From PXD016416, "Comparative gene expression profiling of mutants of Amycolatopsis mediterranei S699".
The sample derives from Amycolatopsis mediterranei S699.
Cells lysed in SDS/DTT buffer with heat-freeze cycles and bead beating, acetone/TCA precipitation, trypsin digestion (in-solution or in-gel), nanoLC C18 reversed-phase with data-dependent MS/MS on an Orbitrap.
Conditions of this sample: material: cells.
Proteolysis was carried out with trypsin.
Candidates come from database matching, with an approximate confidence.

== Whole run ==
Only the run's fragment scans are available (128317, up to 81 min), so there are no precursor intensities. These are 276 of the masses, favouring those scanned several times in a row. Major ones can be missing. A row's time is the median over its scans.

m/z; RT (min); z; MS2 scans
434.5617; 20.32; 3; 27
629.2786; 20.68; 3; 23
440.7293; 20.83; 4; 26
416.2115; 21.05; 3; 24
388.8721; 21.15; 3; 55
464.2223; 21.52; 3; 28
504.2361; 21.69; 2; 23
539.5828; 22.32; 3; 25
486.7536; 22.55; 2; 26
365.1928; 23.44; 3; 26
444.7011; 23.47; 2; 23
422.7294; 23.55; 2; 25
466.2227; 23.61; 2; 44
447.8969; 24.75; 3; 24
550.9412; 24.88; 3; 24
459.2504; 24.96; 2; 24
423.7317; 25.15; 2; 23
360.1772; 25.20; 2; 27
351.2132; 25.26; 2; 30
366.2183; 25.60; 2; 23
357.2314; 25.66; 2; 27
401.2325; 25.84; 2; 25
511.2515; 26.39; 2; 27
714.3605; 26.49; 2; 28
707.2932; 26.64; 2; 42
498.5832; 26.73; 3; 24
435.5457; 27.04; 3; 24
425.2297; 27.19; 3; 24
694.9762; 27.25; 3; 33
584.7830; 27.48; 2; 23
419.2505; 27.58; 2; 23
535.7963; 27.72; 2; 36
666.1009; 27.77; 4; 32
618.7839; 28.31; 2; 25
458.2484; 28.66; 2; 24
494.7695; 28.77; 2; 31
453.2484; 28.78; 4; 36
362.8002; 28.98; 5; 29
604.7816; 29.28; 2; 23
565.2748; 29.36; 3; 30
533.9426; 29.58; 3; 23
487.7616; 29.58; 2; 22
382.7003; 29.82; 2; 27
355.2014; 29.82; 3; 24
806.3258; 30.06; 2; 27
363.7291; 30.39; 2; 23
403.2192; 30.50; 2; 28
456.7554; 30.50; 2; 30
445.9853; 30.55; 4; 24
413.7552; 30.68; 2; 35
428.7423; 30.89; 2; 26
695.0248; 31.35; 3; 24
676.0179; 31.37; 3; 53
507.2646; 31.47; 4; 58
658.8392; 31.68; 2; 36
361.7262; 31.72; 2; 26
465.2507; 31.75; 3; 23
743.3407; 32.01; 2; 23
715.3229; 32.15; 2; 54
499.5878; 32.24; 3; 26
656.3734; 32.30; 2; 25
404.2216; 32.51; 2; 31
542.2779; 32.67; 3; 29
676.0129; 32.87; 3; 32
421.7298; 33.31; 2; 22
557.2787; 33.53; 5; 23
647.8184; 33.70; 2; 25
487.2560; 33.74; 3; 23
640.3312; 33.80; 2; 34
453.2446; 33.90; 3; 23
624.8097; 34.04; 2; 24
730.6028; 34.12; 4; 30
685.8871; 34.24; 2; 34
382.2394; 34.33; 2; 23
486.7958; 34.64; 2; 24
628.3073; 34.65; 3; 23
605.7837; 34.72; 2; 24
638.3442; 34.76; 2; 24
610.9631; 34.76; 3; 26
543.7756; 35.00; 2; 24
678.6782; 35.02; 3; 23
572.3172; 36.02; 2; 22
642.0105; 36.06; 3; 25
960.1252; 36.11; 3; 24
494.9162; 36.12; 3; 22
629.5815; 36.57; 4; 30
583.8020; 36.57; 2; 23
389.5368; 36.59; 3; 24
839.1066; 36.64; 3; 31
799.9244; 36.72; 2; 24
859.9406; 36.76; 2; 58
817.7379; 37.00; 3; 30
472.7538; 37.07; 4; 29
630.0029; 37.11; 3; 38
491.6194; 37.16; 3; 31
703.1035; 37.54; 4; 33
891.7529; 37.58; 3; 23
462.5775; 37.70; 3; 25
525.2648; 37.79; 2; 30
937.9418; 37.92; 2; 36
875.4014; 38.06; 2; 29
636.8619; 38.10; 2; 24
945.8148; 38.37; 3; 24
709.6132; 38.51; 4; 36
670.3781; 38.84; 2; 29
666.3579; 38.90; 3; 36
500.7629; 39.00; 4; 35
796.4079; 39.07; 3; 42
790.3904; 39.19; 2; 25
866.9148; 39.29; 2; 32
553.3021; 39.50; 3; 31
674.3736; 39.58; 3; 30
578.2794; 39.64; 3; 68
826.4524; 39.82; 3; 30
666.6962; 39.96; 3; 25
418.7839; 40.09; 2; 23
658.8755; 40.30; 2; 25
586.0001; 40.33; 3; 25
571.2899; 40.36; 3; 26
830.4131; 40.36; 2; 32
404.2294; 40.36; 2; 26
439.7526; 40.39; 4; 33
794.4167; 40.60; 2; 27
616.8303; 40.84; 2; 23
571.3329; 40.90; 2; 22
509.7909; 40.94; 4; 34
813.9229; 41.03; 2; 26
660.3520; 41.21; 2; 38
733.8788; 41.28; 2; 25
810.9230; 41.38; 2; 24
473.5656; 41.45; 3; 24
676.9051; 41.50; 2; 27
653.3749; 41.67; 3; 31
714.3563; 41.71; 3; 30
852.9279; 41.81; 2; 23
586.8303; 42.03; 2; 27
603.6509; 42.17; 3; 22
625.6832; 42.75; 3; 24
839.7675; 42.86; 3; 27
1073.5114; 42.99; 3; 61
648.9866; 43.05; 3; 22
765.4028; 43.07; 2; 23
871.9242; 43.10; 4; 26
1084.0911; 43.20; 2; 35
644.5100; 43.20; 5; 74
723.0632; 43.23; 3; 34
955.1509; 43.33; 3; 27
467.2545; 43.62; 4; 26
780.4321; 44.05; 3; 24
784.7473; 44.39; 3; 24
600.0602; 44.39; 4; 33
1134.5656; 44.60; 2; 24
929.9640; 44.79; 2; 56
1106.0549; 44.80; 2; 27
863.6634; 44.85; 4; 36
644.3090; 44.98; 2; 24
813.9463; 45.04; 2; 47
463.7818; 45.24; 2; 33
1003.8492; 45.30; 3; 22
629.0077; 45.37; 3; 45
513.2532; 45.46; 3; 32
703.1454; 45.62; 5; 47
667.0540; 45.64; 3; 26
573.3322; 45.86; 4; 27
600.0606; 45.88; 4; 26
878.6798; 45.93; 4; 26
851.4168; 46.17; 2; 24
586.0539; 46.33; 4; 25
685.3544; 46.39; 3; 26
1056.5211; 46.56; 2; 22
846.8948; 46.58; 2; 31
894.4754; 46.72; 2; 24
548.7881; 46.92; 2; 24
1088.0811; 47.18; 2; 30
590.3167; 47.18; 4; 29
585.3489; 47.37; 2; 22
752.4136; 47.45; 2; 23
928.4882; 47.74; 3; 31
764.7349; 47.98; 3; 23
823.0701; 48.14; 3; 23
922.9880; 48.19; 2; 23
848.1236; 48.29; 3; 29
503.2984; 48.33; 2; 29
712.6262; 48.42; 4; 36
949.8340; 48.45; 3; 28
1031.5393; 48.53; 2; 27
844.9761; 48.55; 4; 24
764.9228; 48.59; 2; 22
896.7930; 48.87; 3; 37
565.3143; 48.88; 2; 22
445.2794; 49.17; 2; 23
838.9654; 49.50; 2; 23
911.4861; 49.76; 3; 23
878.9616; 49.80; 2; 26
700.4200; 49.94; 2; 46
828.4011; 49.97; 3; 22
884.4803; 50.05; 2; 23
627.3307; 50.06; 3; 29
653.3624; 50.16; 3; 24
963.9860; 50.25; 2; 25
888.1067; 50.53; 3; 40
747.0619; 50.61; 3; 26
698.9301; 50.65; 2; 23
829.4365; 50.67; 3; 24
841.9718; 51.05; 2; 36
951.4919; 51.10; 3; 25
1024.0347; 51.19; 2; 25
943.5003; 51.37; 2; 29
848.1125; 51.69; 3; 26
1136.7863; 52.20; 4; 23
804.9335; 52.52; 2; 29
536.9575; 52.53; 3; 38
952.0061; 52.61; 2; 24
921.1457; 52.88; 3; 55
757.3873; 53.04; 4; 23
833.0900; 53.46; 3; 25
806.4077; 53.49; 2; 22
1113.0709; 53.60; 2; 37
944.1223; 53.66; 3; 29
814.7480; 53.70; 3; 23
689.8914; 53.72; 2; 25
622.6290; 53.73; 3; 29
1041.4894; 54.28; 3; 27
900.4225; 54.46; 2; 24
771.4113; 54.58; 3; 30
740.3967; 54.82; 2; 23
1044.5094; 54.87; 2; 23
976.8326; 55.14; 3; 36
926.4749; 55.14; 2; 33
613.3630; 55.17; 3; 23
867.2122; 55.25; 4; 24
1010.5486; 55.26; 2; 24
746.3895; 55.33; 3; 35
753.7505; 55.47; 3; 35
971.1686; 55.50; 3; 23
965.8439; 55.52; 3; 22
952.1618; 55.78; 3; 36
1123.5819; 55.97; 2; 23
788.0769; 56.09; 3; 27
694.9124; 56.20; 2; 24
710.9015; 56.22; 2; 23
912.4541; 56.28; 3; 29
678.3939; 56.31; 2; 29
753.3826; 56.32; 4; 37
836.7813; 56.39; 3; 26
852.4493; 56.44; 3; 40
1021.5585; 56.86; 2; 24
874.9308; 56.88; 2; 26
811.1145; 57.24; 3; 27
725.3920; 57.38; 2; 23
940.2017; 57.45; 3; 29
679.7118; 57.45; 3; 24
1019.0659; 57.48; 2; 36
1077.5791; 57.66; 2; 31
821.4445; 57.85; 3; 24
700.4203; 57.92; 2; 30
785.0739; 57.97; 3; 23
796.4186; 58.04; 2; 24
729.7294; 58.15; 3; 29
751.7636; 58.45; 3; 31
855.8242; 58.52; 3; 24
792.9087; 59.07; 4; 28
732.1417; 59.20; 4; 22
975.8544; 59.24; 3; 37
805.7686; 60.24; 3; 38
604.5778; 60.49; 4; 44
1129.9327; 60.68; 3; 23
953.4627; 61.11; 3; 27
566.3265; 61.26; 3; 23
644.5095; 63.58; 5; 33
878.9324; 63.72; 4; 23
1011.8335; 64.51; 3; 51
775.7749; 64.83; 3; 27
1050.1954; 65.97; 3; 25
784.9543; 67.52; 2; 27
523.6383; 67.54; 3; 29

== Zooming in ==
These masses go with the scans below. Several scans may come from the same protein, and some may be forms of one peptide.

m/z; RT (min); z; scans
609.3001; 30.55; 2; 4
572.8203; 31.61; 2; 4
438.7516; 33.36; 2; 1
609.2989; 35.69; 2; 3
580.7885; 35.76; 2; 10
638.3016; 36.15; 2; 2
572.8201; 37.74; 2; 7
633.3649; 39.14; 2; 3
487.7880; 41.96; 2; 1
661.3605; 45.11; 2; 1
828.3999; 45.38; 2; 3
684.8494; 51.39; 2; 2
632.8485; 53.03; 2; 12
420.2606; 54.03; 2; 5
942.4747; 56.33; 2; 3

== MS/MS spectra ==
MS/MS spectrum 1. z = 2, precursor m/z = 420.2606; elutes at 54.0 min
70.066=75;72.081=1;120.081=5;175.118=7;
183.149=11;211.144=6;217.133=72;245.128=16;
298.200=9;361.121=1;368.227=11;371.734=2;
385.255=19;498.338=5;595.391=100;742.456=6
Assigned peaks:
  175.118 y1 +R
  385.255 y3 +PL
  498.338 y4 +L
  595.391 y5 +P
  298.200 y5²⁺
  742.456 y6 +F
  371.734 y6²⁺
  245.128 b2 +PF
  368.227 y3-NH3
  217.133 a2
  183.149 PL-CO internal
  211.144 PL internal
  70.066 imm(P)
  120.081 imm(F)
Top hit: PFPLPLR 99%

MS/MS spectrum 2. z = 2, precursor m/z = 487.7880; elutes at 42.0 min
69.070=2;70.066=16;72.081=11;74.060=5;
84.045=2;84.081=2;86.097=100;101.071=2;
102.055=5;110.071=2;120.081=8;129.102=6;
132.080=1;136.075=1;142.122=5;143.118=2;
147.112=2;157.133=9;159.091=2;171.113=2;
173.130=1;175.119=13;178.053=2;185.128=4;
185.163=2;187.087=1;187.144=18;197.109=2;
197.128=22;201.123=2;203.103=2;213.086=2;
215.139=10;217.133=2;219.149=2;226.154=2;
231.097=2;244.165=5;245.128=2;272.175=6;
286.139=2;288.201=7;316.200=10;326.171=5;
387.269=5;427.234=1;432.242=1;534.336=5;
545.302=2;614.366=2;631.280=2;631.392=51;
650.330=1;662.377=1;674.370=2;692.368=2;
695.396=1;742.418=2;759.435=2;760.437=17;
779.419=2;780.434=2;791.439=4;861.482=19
Assigned peaks:
  175.119 y1 +R
  288.201 y2 +L
  387.269 y3 +V
  534.336 y4 +F
  631.392 y5 +P
  316.200 y5²⁺
  760.437 y6 +E
  861.482 y7 +T
  215.139 b2 +IT
  614.366 y5-NH3
  742.418 y6-H2O
  197.128 b2-H2O
  326.171 b3-H2O
  187.144 a2
  203.103 TE-CO internal
  213.086 TE-H2O internal
  217.133 PF-CO internal
  231.097 TE internal
  245.128 PF internal
  70.066 imm(P)
  72.081 imm(V)
  74.060 imm(T)
  84.045 imm(E-H2O)
  86.097 imm(L/I)
  102.055 imm(E)
  120.081 imm(F)
Top hit: ITEPFVLR 99%

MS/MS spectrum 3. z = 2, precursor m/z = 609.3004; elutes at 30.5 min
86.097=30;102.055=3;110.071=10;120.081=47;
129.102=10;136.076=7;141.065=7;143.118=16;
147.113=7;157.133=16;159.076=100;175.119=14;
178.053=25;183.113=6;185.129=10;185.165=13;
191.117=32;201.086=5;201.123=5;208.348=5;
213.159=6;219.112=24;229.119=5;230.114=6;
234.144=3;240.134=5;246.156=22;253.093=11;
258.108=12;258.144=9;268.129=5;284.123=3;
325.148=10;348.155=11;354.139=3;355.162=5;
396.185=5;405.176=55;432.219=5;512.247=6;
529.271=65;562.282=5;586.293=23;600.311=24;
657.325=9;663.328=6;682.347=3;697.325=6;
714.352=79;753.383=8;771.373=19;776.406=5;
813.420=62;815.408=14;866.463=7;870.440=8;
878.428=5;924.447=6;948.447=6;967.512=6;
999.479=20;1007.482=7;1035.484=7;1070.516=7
Assigned peaks:
  175.119 y1 +R
  246.156 y2 +A
  432.219 y4 +GE
  529.271 y5 +P
  600.311 y6 +A
  714.352 y7 +N
  813.420 y8 +V
  999.479 y9 +E(cam)
  1070.516 y10 +A
  219.112 b2 +FA
  405.176 b3 +E(cam)
  512.247 y5-NH3
  697.325 y7-NH3
  191.117 a2
  201.086 EA internal
  230.114 AE(cam)-CO internal
  258.108 AE(cam) internal
  284.123 PGE internal
  355.162 APGE internal
  102.055 imm(E)
  120.081 imm(F)
Top hit: FAE(cam)VNAPGEAR 75%

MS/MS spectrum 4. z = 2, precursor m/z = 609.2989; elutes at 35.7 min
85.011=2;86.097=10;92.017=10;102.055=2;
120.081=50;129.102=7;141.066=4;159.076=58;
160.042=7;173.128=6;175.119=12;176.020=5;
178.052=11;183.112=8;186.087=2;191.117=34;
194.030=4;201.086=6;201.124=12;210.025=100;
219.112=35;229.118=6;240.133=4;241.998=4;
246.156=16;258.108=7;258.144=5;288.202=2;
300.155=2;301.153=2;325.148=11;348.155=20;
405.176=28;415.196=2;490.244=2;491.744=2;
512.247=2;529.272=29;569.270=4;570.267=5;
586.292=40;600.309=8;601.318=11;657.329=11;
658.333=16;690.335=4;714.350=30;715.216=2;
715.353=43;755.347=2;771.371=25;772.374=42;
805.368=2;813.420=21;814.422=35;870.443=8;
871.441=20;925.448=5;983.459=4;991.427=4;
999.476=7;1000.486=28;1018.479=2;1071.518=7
Assigned peaks:
  175.119 y1 +R
  246.156 y2 +A
  529.272 y5 +PGE
  600.309 y6 +A
  714.350 y7 +N
  813.420 y8 +V
  999.476 y9 +E(cam)
  219.112 b2 +FA
  405.176 b3 +E(cam)
  415.196 y4-NH3
  512.247 y5-NH3
  191.117 a2
  258.108 GEA internal
  102.055 imm(E)
  120.081 imm(F)
Top hit: FAE(cam)VNAPGEAR 65%; else FAEVNAPGE(cam)AR 5%

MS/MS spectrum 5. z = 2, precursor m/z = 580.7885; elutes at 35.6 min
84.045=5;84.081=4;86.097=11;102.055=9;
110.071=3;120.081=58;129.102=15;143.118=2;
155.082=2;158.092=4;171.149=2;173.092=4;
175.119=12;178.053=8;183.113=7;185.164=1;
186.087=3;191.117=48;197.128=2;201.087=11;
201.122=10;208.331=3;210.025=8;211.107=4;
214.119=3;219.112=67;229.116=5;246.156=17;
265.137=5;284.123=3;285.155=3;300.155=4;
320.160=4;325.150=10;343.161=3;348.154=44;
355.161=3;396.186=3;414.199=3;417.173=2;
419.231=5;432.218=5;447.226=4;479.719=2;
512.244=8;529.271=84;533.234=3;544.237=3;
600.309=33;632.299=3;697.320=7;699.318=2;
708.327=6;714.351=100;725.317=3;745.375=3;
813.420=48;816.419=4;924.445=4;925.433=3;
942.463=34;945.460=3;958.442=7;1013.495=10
Assigned peaks:
  175.119 y1 +R
  246.156 y2 +A
  432.218 y4 +GE
  529.271 y5 +P
  265.137 y5²⁺
  600.309 y6 +A
  714.351 y7 +N
  813.420 y8 +V
  942.463 y9 +E
  1013.495 y10 +A
  219.112 b2 +FA
  348.154 b3 +E
  447.226 b4 +V
  632.299 b6 +NA
  158.092 y1-NH3
  512.244 y5-NH3
  697.320 y7-NH3
  924.445 y9-H2O
  925.433 y9-NH3
  544.237 b5-NH3
  191.117 a2
  320.160 a3
  155.082 PG internal
  173.092 AE-CO internal
  186.087 NA internal
  201.087 AE internal
  201.122 EV-CO internal
  211.107 EV-H2O internal
  214.119 VN internal
  229.116 EV internal
  284.123 PGE internal
  285.155 VNA internal
  300.155 AEV internal
  325.150 EVN-H2O internal
  343.161 EVN internal
  355.161 APGE internal
  414.199 AEVN internal
  84.045 imm(E-H2O)
  102.055 imm(E)
  120.081 imm(F)
Top hit: FAEVNAPGEAR 99%

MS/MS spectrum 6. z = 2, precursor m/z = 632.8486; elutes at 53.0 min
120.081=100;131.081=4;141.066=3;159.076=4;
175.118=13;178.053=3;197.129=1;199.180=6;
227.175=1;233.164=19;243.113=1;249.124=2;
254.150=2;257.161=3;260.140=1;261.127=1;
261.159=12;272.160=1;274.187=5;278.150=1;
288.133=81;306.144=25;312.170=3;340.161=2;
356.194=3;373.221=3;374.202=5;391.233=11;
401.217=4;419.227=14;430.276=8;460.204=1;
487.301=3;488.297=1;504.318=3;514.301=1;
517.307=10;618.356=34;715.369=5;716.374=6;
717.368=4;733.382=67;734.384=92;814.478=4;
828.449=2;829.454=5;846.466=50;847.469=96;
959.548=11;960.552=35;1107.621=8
Assigned peaks:
  175.118 y1 +R
  274.187 y2 +V
  430.276 y4 +GV
  517.307 y5 +S
  618.356 y6 +T
  733.382 y7 +D
  846.466 y8 +I
  959.548 y9 +L
  159.076 b2 +GT
  306.144 b3 +F
  419.227 b4 +L
  257.161 y2-NH3
  715.369 y7-H2O
  828.449 y8-H2O
  141.066 b2-H2O
  288.133 b3-H2O
  401.217 b4-H2O
  514.301 b5-H2O
  131.081 a2
  278.150 a3
  391.233 a4
  199.180 LI-CO internal
  227.175 LI internal
  233.164 FL-CO internal
  249.124 TF internal
  261.159 FL internal
  120.081 imm(F)
Top hit: GTFLIDTSGVVR 99%

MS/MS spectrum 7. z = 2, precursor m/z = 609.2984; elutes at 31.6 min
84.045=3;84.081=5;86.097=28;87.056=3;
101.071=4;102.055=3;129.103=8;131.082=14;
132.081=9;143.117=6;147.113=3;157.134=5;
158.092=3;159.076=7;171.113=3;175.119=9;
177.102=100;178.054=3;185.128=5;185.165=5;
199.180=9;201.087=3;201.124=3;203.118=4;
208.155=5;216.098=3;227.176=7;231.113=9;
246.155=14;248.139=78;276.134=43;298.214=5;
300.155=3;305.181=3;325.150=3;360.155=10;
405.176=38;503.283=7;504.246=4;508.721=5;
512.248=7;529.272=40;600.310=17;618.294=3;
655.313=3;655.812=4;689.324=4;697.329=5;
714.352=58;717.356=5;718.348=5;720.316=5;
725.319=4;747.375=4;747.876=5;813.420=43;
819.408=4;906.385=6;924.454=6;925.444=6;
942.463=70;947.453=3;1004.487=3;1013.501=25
Against scan 5, the neutral mass is about 57.02 Da heavier. The peaks in common include scan 5's y1, y2, y5, y6, y7, y8, y9 and y10. Moved by the same mass: scan 5's b2 to 276.134, b3 to 405.176, b4 to 504.246, b6 to 689.324.
Assigned peaks:
  175.119 y1 +R
  246.155 y2 +A
  529.272 y5 +PGE
  600.310 y6 +A
  714.352 y7 +N
  813.420 y8 +V
  942.463 y9 +E
  1013.501 y10 +A
  276.134 b2 +(cam)-FA
  405.176 b3 +E
  504.246 b4 +V
  689.324 b6 +NA
  158.092 y1-NH3
  512.248 y5-NH3
  697.329 y7-NH3
  924.454 y9-H2O
  925.444 y9-NH3
  177.102 a1
  248.139 a2
  201.087 AE internal
  300.155 AEV internal
  84.045 imm(E-H2O)
  87.056 imm(N)
  102.055 imm(E)
Top hit: (cam)-FAEVNAPGEAR 85%

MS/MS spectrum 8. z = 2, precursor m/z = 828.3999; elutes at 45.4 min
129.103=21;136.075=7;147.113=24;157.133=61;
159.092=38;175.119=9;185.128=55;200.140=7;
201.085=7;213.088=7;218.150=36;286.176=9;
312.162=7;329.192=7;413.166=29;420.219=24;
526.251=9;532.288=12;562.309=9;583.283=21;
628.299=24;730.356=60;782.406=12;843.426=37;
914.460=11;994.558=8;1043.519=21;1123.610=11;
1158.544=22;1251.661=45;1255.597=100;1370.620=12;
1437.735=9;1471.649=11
Assigned peaks:
  175.119 y1 +R
  420.219 y4 +TSG
  583.283 y5 +Y
  730.356 y6 +F
  843.426 y7 +I
  914.460 y8 +A
  1043.519 y9 +E
  1158.544 y10 +D
  1255.597 y11 +P
  628.299 y11²⁺
  1370.620 y12 +D
  1471.649 y13 +T
  185.128 b2 +AL
  286.176 b3 +T
  157.133 a2
  201.085 EA internal
  213.088 DP internal
  413.166 PDEA internal
  526.251 PDEAI internal
  136.075 imm(Y)
Top hit: ALTDPDEAIFYTSGR 99%

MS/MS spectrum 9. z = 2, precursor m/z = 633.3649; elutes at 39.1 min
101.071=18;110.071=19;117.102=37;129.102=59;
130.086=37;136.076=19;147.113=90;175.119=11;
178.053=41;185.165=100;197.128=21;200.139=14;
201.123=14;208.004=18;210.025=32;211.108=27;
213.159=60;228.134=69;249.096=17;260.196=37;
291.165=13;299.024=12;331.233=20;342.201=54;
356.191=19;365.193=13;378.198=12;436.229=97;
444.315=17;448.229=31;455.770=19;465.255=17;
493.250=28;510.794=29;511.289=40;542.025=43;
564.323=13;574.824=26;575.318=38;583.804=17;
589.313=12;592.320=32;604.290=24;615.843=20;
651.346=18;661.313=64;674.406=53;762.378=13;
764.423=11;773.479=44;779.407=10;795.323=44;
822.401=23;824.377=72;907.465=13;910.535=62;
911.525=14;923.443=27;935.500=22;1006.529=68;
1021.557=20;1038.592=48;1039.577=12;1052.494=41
Assigned peaks:
  147.113 y1 +K
  260.196 y2 +I
  331.233 y3 +A
  444.315 y4 +L
  674.406 y6 +TE
  773.479 y7 +V
  910.535 y8 +H
  455.770 y8²⁺
  1038.592 y9 +Q
  228.134 b2 +VQ
  356.191 b3 +Q
  493.250 b4 +H
  592.320 b5 +V
  822.401 b7 +TE
  935.500 b8 +L
  1006.529 b9 +A
  129.102 y1-H2O
  130.086 y1-NH3
  1021.557 y9-NH3
  510.794 y9-H2O²⁺
  511.289 y9-NH3²⁺
  574.824 y10-H2O²⁺
  575.318 y10-NH3²⁺
  211.108 b2-NH3
  200.139 a2
  465.255 a4
  564.323 a5
  201.123 VT internal
  365.193 QHV internal
  101.071 imm(Q)
  110.071 imm(H)
Top hit: VQQHVTELAIK 99%

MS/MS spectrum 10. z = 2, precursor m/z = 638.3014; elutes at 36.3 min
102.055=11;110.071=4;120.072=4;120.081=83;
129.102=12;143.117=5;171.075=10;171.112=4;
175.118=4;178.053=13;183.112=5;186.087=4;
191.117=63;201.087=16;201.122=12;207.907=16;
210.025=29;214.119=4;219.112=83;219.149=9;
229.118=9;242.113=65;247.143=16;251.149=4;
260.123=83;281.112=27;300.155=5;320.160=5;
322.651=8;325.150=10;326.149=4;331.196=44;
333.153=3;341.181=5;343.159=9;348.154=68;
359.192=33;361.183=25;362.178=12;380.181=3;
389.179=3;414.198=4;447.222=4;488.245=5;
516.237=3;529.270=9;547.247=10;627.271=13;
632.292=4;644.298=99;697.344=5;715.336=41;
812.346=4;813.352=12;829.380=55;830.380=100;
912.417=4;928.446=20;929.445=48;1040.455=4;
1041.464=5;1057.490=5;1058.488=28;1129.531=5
Relative to scan 5, the neutral mass is about 115.03 Da heavier. Shared peaks include that scan's b2, b3 and b4. Shifted by that mass, divided by the ion's charge: scan 5's y2 to 361.183 (y3 here), y4 to 547.247 (y5 here), y5 to 644.298 (y6 here), y5²⁺ to 322.651 (y6²⁺ here), y6 to 715.336 (y7 here).
Assigned peaks:
  361.183 y3 +ARD
  547.247 y5 +GE
  644.298 y6 +P
  322.651 y6²⁺
  715.336 y7 +A
  829.380 y8 +N
  928.446 y9 +V
  1057.490 y10 +E
  219.112 b2 +FA
  348.154 b3 +E
  447.222 b4 +V
  627.271 y6-NH3
  812.346 y8-NH3
  1040.455 y10-NH3
  191.117 a2
  320.160 a3
  186.087 NA internal
  201.087 AE internal
  201.122 EV-CO internal
  214.119 VN internal
  229.118 EV internal
  300.155 AEV internal
  325.150 EVN-H2O internal
  343.159 EVN internal
  414.198 AEVN internal
  102.055 imm(E)
  120.081 imm(F)
Top hit: FAEVNAPGEARD 99%

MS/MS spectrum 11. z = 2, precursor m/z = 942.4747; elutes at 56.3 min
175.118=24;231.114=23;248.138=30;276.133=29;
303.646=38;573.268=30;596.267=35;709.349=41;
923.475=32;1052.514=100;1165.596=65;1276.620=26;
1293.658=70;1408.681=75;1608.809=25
Assigned peaks:
  175.118 y1 +R
  596.267 y4 +EYE
  709.349 y5 +L
  923.475 y7 +TI
  1052.514 y8 +E
  1165.596 y9 +L
  1293.658 y10 +Q
  1408.681 y11 +D
  1608.809 y13 +SI
  276.133 b2 +QF
  1276.620 y10-NH3
  573.268 b5-H2O
  248.138 a2
Top hit: QFSIDQLETILEYER 99%

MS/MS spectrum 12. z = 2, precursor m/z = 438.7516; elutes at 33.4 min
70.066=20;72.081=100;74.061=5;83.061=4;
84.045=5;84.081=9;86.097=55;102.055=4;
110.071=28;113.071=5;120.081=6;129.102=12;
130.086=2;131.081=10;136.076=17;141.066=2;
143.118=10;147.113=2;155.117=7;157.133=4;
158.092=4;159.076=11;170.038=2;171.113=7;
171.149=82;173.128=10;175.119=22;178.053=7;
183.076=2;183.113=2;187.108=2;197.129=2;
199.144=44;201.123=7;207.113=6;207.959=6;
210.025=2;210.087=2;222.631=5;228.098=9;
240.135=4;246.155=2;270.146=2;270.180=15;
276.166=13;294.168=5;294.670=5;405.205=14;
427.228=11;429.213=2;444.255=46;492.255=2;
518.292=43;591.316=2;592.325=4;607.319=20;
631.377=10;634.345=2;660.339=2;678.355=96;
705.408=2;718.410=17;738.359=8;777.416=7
Assigned peaks:
  175.119 y1 +R
  246.155 y2 +A
  444.255 y4 +PT
  222.631 y4²⁺
  607.319 y5 +Y
  678.355 y6 +A
  777.416 y7 +V
  199.144 b2 +VV
  270.180 b3 +A
  158.092 y1-NH3
  427.228 y4-NH3
  660.339 y6-H2O
  171.149 a2
  143.118 VA-CO internal
  171.113 VA internal
  270.146 PTA internal
  70.066 imm(P)
  72.081 imm(V)
  74.061 imm(T)
  136.076 imm(Y)
Top hit: VVAYPTAR 99%

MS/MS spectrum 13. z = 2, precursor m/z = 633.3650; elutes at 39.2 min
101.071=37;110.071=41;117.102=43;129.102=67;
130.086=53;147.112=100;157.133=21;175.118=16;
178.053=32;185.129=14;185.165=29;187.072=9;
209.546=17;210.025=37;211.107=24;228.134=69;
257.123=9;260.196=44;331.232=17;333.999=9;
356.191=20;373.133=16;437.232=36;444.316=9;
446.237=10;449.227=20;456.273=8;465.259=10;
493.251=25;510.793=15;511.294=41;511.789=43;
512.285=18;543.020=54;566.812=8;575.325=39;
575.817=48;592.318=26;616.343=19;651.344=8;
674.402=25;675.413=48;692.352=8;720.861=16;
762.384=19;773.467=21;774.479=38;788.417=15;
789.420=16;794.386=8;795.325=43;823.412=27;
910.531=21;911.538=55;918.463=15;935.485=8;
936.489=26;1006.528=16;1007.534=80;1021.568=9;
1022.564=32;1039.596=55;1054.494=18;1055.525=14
The same precursor as scan 9 and at about the same time. The peaks in common include scan 9's b9, y1, y2, y3, y4, y6, y7 and y8.
Assigned peaks:
  147.112 y1 +K
  260.196 y2 +I
  331.232 y3 +A
  444.316 y4 +L
  674.402 y6 +TE
  773.467 y7 +V
  910.531 y8 +H
  228.134 b2 +VQ
  356.191 b3 +Q
  493.251 b4 +H
  592.318 b5 +V
  935.485 b8 +TEL
  1006.528 b9 +A
  129.102 y1-H2O
  130.086 y1-NH3
  1021.568 y9-NH3
  510.793 y9-H2O²⁺
  211.107 b2-NH3
  918.463 b8-NH3
  465.259 a4
  101.071 imm(Q)
  110.071 imm(H)
Top hit: VQQHVTELAIK 99%

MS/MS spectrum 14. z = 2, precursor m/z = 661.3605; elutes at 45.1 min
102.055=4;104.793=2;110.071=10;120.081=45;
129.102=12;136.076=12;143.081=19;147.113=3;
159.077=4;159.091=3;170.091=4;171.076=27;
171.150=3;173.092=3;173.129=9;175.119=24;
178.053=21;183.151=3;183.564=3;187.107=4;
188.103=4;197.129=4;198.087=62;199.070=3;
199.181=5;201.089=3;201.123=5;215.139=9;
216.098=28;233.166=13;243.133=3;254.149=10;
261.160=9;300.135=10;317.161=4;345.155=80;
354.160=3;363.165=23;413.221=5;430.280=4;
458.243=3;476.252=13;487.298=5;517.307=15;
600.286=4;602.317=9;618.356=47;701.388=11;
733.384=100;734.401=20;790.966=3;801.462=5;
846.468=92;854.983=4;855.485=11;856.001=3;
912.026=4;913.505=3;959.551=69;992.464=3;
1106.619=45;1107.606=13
Relative to scan 6, this peptide measures about 57.02 Da heavier. Shared peaks include that scan's y1, y4, y5, y6, y7, y8 and y9. Shifted by that mass: scan 6's b2 to 216.098, b3 to 363.165, b4 to 476.252.
Assigned peaks:
  175.119 y1 +R
  430.280 y4 +GVV
  517.307 y5 +S
  618.356 y6 +T
  733.384 y7 +D
  846.468 y8 +I
  959.551 y9 +L
  1106.619 y10 +F
  216.098 b2 +(cam)-GT
  363.165 b3 +F
  476.252 b4 +L
  198.087 b2-H2O
  345.155 b3-H2O
  458.243 b4-H2O
  188.103 a2
  233.166 FL-CO internal
  261.160 FL internal
  120.081 imm(F)
Top hit: (cam)-GTFLIDTSGVVR 65%

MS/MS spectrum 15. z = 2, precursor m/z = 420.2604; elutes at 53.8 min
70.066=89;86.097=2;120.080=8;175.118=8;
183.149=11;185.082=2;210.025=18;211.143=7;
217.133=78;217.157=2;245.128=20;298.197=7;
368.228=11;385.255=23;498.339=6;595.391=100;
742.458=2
The same precursor as scan 1 and at about the same time. Recurring here: that scan's b2, y1, y3, y4, y5, y5²⁺ and y6.
Assigned peaks:
  175.118 y1 +R
  385.255 y3 +PL
  498.339 y4 +L
  595.391 y5 +P
  298.197 y5²⁺
  742.458 y6 +F
  245.128 b2 +PF
  368.228 y3-NH3
  217.133 a2
  183.149 PL-CO internal
  211.143 PL internal
  70.066 imm(P)
  86.097 imm(L/I)
  120.080 imm(F)
Top hit: PFPLPLR 99%

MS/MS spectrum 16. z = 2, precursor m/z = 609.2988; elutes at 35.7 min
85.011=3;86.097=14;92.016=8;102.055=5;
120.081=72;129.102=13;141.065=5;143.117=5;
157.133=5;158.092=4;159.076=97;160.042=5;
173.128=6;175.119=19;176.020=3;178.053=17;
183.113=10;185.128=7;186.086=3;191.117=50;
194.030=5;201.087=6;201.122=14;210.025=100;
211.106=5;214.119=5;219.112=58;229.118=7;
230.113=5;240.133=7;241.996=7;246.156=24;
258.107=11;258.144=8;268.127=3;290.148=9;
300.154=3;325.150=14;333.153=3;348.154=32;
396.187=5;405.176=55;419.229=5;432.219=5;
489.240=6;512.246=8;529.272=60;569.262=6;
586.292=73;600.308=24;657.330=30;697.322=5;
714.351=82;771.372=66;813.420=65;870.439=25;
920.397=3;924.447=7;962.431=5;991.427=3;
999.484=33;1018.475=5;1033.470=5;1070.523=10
Same precursor as scan 7, but 4 min later. A modification may sit on another residue here, which would move the fragments between the two sites. The peaks in common include that scan's b3, y1, y2, y5, y6, y7 and y8.
Assigned peaks:
  175.119 y1 +R
  246.156 y2 +A
  432.219 y4 +GE
  529.272 y5 +P
  600.308 y6 +A
  714.351 y7 +N
  813.420 y8 +V
  999.484 y9 +E(cam)
  1070.523 y10 +A
  219.112 b2 +FA
  405.176 b3 +E(cam)
  158.092 y1-NH3
  512.246 y5-NH3
  697.322 y7-NH3
  191.117 a2
  186.086 NA internal
  201.087 EA internal
  214.119 VN internal
  230.113 AE(cam)-CO internal
  258.107 AE(cam) internal
  102.055 imm(E)
  120.081 imm(F)
Top hit: FAE(cam)VNAPGEAR 65%; else FAEVNAPGE(cam)AR 10%

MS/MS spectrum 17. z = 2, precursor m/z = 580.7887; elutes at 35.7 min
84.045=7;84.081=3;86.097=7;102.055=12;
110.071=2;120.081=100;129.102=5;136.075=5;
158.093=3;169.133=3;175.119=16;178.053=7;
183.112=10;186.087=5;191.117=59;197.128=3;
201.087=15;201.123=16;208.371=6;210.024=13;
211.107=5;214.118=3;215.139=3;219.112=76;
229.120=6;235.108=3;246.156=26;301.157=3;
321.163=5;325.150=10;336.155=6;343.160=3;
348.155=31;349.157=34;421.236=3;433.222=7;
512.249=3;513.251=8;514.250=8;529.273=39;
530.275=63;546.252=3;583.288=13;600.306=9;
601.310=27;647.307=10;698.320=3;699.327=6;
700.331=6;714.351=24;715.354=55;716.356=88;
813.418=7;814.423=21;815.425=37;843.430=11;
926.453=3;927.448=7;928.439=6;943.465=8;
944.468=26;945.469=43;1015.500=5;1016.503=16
The same precursor as scan 5 and at about the same time. The peaks in common include scan 5's b2, b3, y1, y2, y5, y6, y7 and y8.
Assigned peaks:
  175.119 y1 +R
  246.156 y2 +A
  529.273 y5 +PGE
  600.306 y6 +A
  714.351 y7 +N
  813.418 y8 +V
  219.112 b2 +FA
  348.155 b3 +E
  158.093 y1-NH3
  512.249 y5-NH3
  583.288 y6-NH3
  191.117 a2
  325.150 EVN-H2O internal
  343.160 EVN internal
  84.045 imm(E-H2O)
  102.055 imm(E)
  120.081 imm(F)
Top hit: FAEVNAPGEAR 99%

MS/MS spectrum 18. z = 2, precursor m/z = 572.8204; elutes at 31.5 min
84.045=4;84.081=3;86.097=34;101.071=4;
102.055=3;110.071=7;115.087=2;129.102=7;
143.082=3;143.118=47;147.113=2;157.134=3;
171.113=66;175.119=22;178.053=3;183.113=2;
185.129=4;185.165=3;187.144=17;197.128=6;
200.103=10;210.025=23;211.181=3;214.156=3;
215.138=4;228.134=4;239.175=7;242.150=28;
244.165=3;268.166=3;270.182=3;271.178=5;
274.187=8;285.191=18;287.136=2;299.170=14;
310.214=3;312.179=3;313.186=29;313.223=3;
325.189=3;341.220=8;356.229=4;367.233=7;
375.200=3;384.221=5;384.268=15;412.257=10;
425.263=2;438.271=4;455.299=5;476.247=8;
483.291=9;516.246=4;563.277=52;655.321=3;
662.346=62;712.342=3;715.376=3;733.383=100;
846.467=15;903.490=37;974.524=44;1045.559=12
Assigned peaks:
  175.119 y1 +R
  375.200 y3 +AE
  476.247 y4 +T
  563.277 y5 +S
  662.346 y6 +V
  733.383 y7 +A
  846.467 y8 +L
  903.490 y9 +G
  974.524 y10 +A
  1045.559 y11 +A
  171.113 b2 +VA
  242.150 b3 +A
  299.170 b4 +G
  412.257 b5 +L
  483.291 b6 +A
  287.136 y2-NH3
  715.376 y7-H2O
  143.118 a2
  214.156 a3
  271.178 a4
  455.299 a6
  115.087 AA-CO internal
  143.082 AA internal
  157.134 LA-CO internal
  185.129 LA internal
  200.103 AAG internal
  313.186 AAGL internal
  341.220 GLAV internal
  84.045 imm(E-H2O)
  86.097 imm(L/I)
  102.055 imm(E)
Top hit: VAAGLAVSTAER 99%

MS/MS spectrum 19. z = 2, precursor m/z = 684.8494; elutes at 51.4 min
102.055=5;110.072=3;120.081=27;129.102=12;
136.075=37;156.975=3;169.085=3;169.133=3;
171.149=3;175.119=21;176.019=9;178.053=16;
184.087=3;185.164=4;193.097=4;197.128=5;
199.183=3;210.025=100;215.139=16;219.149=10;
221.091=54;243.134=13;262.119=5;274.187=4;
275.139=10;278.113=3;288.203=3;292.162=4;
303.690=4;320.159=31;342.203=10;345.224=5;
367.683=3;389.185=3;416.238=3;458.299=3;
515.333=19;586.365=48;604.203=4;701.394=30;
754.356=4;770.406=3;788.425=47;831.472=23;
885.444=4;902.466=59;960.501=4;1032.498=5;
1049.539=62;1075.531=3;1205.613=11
Assigned peaks:
  175.119 y1 +R
  274.187 y2 +V
  345.224 y3 +A
  515.333 y5 +GL
  586.365 y6 +A
  701.394 y7 +D
  788.425 y8 +S
  902.466 y9 +N
  1049.539 y10 +F
  1205.613 y12 +GV
  221.091 b2 +YG
  320.159 b3 +V
  770.406 y8-H2O
  885.444 y9-NH3
  1032.498 y10-NH3
  193.097 a2
  292.162 a3
  262.119 FN internal
  120.081 imm(F)
  136.075 imm(Y)
Top hit: YGVFNSDAGLAVR 99%

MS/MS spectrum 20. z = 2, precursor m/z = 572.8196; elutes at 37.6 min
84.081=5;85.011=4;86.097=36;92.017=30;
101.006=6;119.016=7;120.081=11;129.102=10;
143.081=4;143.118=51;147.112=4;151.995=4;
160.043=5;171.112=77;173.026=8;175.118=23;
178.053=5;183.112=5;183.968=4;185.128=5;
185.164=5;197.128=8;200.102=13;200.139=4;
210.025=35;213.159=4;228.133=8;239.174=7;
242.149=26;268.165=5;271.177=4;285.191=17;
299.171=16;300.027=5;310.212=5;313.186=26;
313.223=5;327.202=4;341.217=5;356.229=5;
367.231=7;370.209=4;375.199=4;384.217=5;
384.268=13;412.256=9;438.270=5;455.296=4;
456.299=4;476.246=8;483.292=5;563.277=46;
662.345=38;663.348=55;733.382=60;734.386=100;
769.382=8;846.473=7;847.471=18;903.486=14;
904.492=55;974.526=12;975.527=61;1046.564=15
Same precursor as scan 18, but 6 min later. The peaks in common include scan 18's y3, y4, y5, y6, y7, y8, y9 and y10.
Assigned peaks:
  175.118 y1 +R
  375.199 y3 +AE
  476.246 y4 +T
  563.277 y5 +S
  662.345 y6 +V
  733.382 y7 +A
  846.473 y8 +L
  903.486 y9 +G
  974.526 y10 +A
  171.112 b2 +VA
  242.149 b3 +A
  299.171 b4 +G
  412.256 b5 +L
  483.292 b6 +A
  143.118 a2
  271.177 a4
  455.296 a6
  143.081 AA internal
  185.128 LA internal
  200.102 AAG internal
  313.186 AAGL internal
  341.217 GLAV internal
  86.097 imm(L/I)
Top hit: VAAGLAVSTAER 99%

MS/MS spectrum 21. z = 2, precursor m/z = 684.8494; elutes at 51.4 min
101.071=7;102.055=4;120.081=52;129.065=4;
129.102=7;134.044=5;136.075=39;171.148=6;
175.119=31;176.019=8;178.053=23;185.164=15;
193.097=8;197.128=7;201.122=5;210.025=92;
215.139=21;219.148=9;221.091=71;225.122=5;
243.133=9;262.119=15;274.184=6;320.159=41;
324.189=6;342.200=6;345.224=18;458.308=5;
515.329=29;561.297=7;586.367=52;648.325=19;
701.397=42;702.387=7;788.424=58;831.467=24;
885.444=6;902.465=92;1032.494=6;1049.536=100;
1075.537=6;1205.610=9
The same precursor as scan 19 and at about the same time. Shared peaks include scan 19's y2, y3, y5, y6, y7, y8, y9 and y10.
Assigned peaks:
  175.119 y1 +R
  274.184 y2 +V
  345.224 y3 +A
  458.308 y4 +L
  515.329 y5 +G
  586.367 y6 +A
  701.397 y7 +D
  788.424 y8 +S
  902.465 y9 +N
  1049.536 y10 +F
  221.091 b2 +YG
  320.159 b3 +V
  885.444 y9-NH3
  193.097 a2
  101.071 AG-CO internal
  129.065 AG internal
  262.119 FN internal
  120.081 imm(F)
  136.075 imm(Y)
Top hit: YGVFNSDAGLAVR 99%

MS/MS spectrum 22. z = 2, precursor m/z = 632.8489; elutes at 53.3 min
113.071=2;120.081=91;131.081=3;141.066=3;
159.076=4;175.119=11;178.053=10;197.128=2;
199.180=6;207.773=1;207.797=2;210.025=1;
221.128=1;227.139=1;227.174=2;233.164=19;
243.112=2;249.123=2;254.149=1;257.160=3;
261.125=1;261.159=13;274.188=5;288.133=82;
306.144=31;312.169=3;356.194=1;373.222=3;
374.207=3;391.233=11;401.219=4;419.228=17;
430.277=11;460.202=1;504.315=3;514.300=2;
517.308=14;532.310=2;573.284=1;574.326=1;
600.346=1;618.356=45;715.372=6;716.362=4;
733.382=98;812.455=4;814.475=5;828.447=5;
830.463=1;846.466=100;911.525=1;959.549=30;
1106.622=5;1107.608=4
Same precursor as scan 6 and at about the same time. Shared peaks include scan 6's y1, y2, y4, y5, y6, y7, y8 and y9.
Assigned peaks:
  175.119 y1 +R
  274.188 y2 +V
  430.277 y4 +GV
  517.308 y5 +S
  618.356 y6 +T
  733.382 y7 +D
  846.466 y8 +I
  959.549 y9 +L
  1106.622 y10 +F
  159.076 b2 +GT
  306.144 b3 +F
  419.228 b4 +L
  532.310 b5 +I
  257.160 y2-NH3
  600.346 y6-H2O
  715.372 y7-H2O
  716.362 y7-NH3
  141.066 b2-H2O
  288.133 b3-H2O
  401.219 b4-H2O
  514.300 b5-H2O
  131.081 a2
  391.233 a4
  504.315 a5
  199.180 LI-CO internal
  221.128 TF-CO internal
  227.174 LI internal
  233.164 FL-CO internal
  249.123 TF internal
  261.159 FL internal
  120.081 imm(F)
Top hit: GTFLIDTSGVVR 99%

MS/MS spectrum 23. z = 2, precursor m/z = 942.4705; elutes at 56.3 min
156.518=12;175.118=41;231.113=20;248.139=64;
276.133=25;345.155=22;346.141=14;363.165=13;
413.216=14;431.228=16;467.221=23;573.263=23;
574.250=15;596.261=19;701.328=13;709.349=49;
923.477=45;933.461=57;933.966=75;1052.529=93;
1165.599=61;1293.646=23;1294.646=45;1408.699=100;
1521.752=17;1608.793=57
The same precursor as scan 11 and at about the same time. The peaks in common include scan 11's y4, y5, y7, y8, y9, y10, y11 and y13.
Assigned peaks:
  175.118 y1 +R
  467.221 y3 +YE
  596.261 y4 +E
  709.349 y5 +L
  923.477 y7 +TI
  1052.529 y8 +E
  1165.599 y9 +L
  1293.646 y10 +Q
  1408.699 y11 +D
  1521.752 y12 +I
  1608.793 y13 +S
  276.133 b2 +QF
  363.165 b3 +S
  345.155 b3-H2O
  346.141 b3-NH3
  573.263 b5-H2O
  574.250 b5-NH3
  701.328 b6-H2O
  248.139 a2
  933.461 precursor-H2O²⁺
  933.966 precursor-NH3²⁺
Top hit: QFSIDQLETILEYER 99%

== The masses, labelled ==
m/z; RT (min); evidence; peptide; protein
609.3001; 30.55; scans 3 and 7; (cam)-FAEVNAPGEAR; Alkyl hydroperoxide reductase E (A0A9R0NU11)
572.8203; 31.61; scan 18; VAAGLAVSTAER; DUF8129 domain-containing protein (A0A9R0P5Q2)
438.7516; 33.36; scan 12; VVAYPTAR; Formate dehydrogenase alpha subunit (A0A9R0UC47)
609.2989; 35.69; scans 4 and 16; FAE(cam)VNAPGEAR (uncertain); Alkyl hydroperoxide reductase E (A0A9R0NU11), if the peptide is right
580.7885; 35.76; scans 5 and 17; FAEVNAPGEAR; Alkyl hydroperoxide reductase E (A0A9R0NU11)
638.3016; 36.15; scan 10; FAEVNAPGEARD; Alkyl hydroperoxide reductase E (A0A9R0NU11)
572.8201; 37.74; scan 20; VAAGLAVSTAER; DUF8129 domain-containing protein (A0A9R0P5Q2)
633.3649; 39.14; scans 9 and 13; VQQHVTELAIK; DUF8129 domain-containing protein (A0A9R0P5Q2)
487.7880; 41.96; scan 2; ITEPFVLR; Formate dehydrogenase alpha subunit (A0A9R0UC47)
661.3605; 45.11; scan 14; (cam)-GTFLIDTSGVVR (uncertain); Alkyl hydroperoxide reductase E (A0A9R0NU11), if the peptide is right
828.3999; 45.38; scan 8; ALTDPDEAIFYTSGR; Formate dehydrogenase alpha subunit (A0A9R0UC47)
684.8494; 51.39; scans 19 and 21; YGVFNSDAGLAVR; Alkyl hydroperoxide reductase E (A0A9R0NU11)
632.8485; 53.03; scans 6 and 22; GTFLIDTSGVVR; Alkyl hydroperoxide reductase E (A0A9R0NU11)
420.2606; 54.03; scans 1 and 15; PFPLPLR; DUF8129 domain-containing protein (A0A9R0P5Q2)
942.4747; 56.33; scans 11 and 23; QFSIDQLETILEYER; DUF8129 domain-containing protein (A0A9R0P5Q2)

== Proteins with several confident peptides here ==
- Scans 1, 9, 11, 13, 15, 18, 20 and 23: 4 peptides of DUF8129 domain-containing protein (RAM_41390, A0A9R0P5Q2). These scans cover residues 3-21, 47-57 and 198-212 of its 250 residues.
- Scans 2, 8 and 12: 3 peptides of Formate dehydrogenase alpha subunit (RAM_34510, A0A9R0UC47). These scans cover residues 126-133, 157-171 and 723-730 of its 779 residues.
- Scans 5, 6, 7, 10, 17, 19, 21 and 22: 4 peptides of Alkyl hydroperoxide reductase E (RAM_10750, A0A9R0NU11). These scans cover residues 105-141 of its 154 residues. Scans 3, 4, 14 and 16 may belong here too.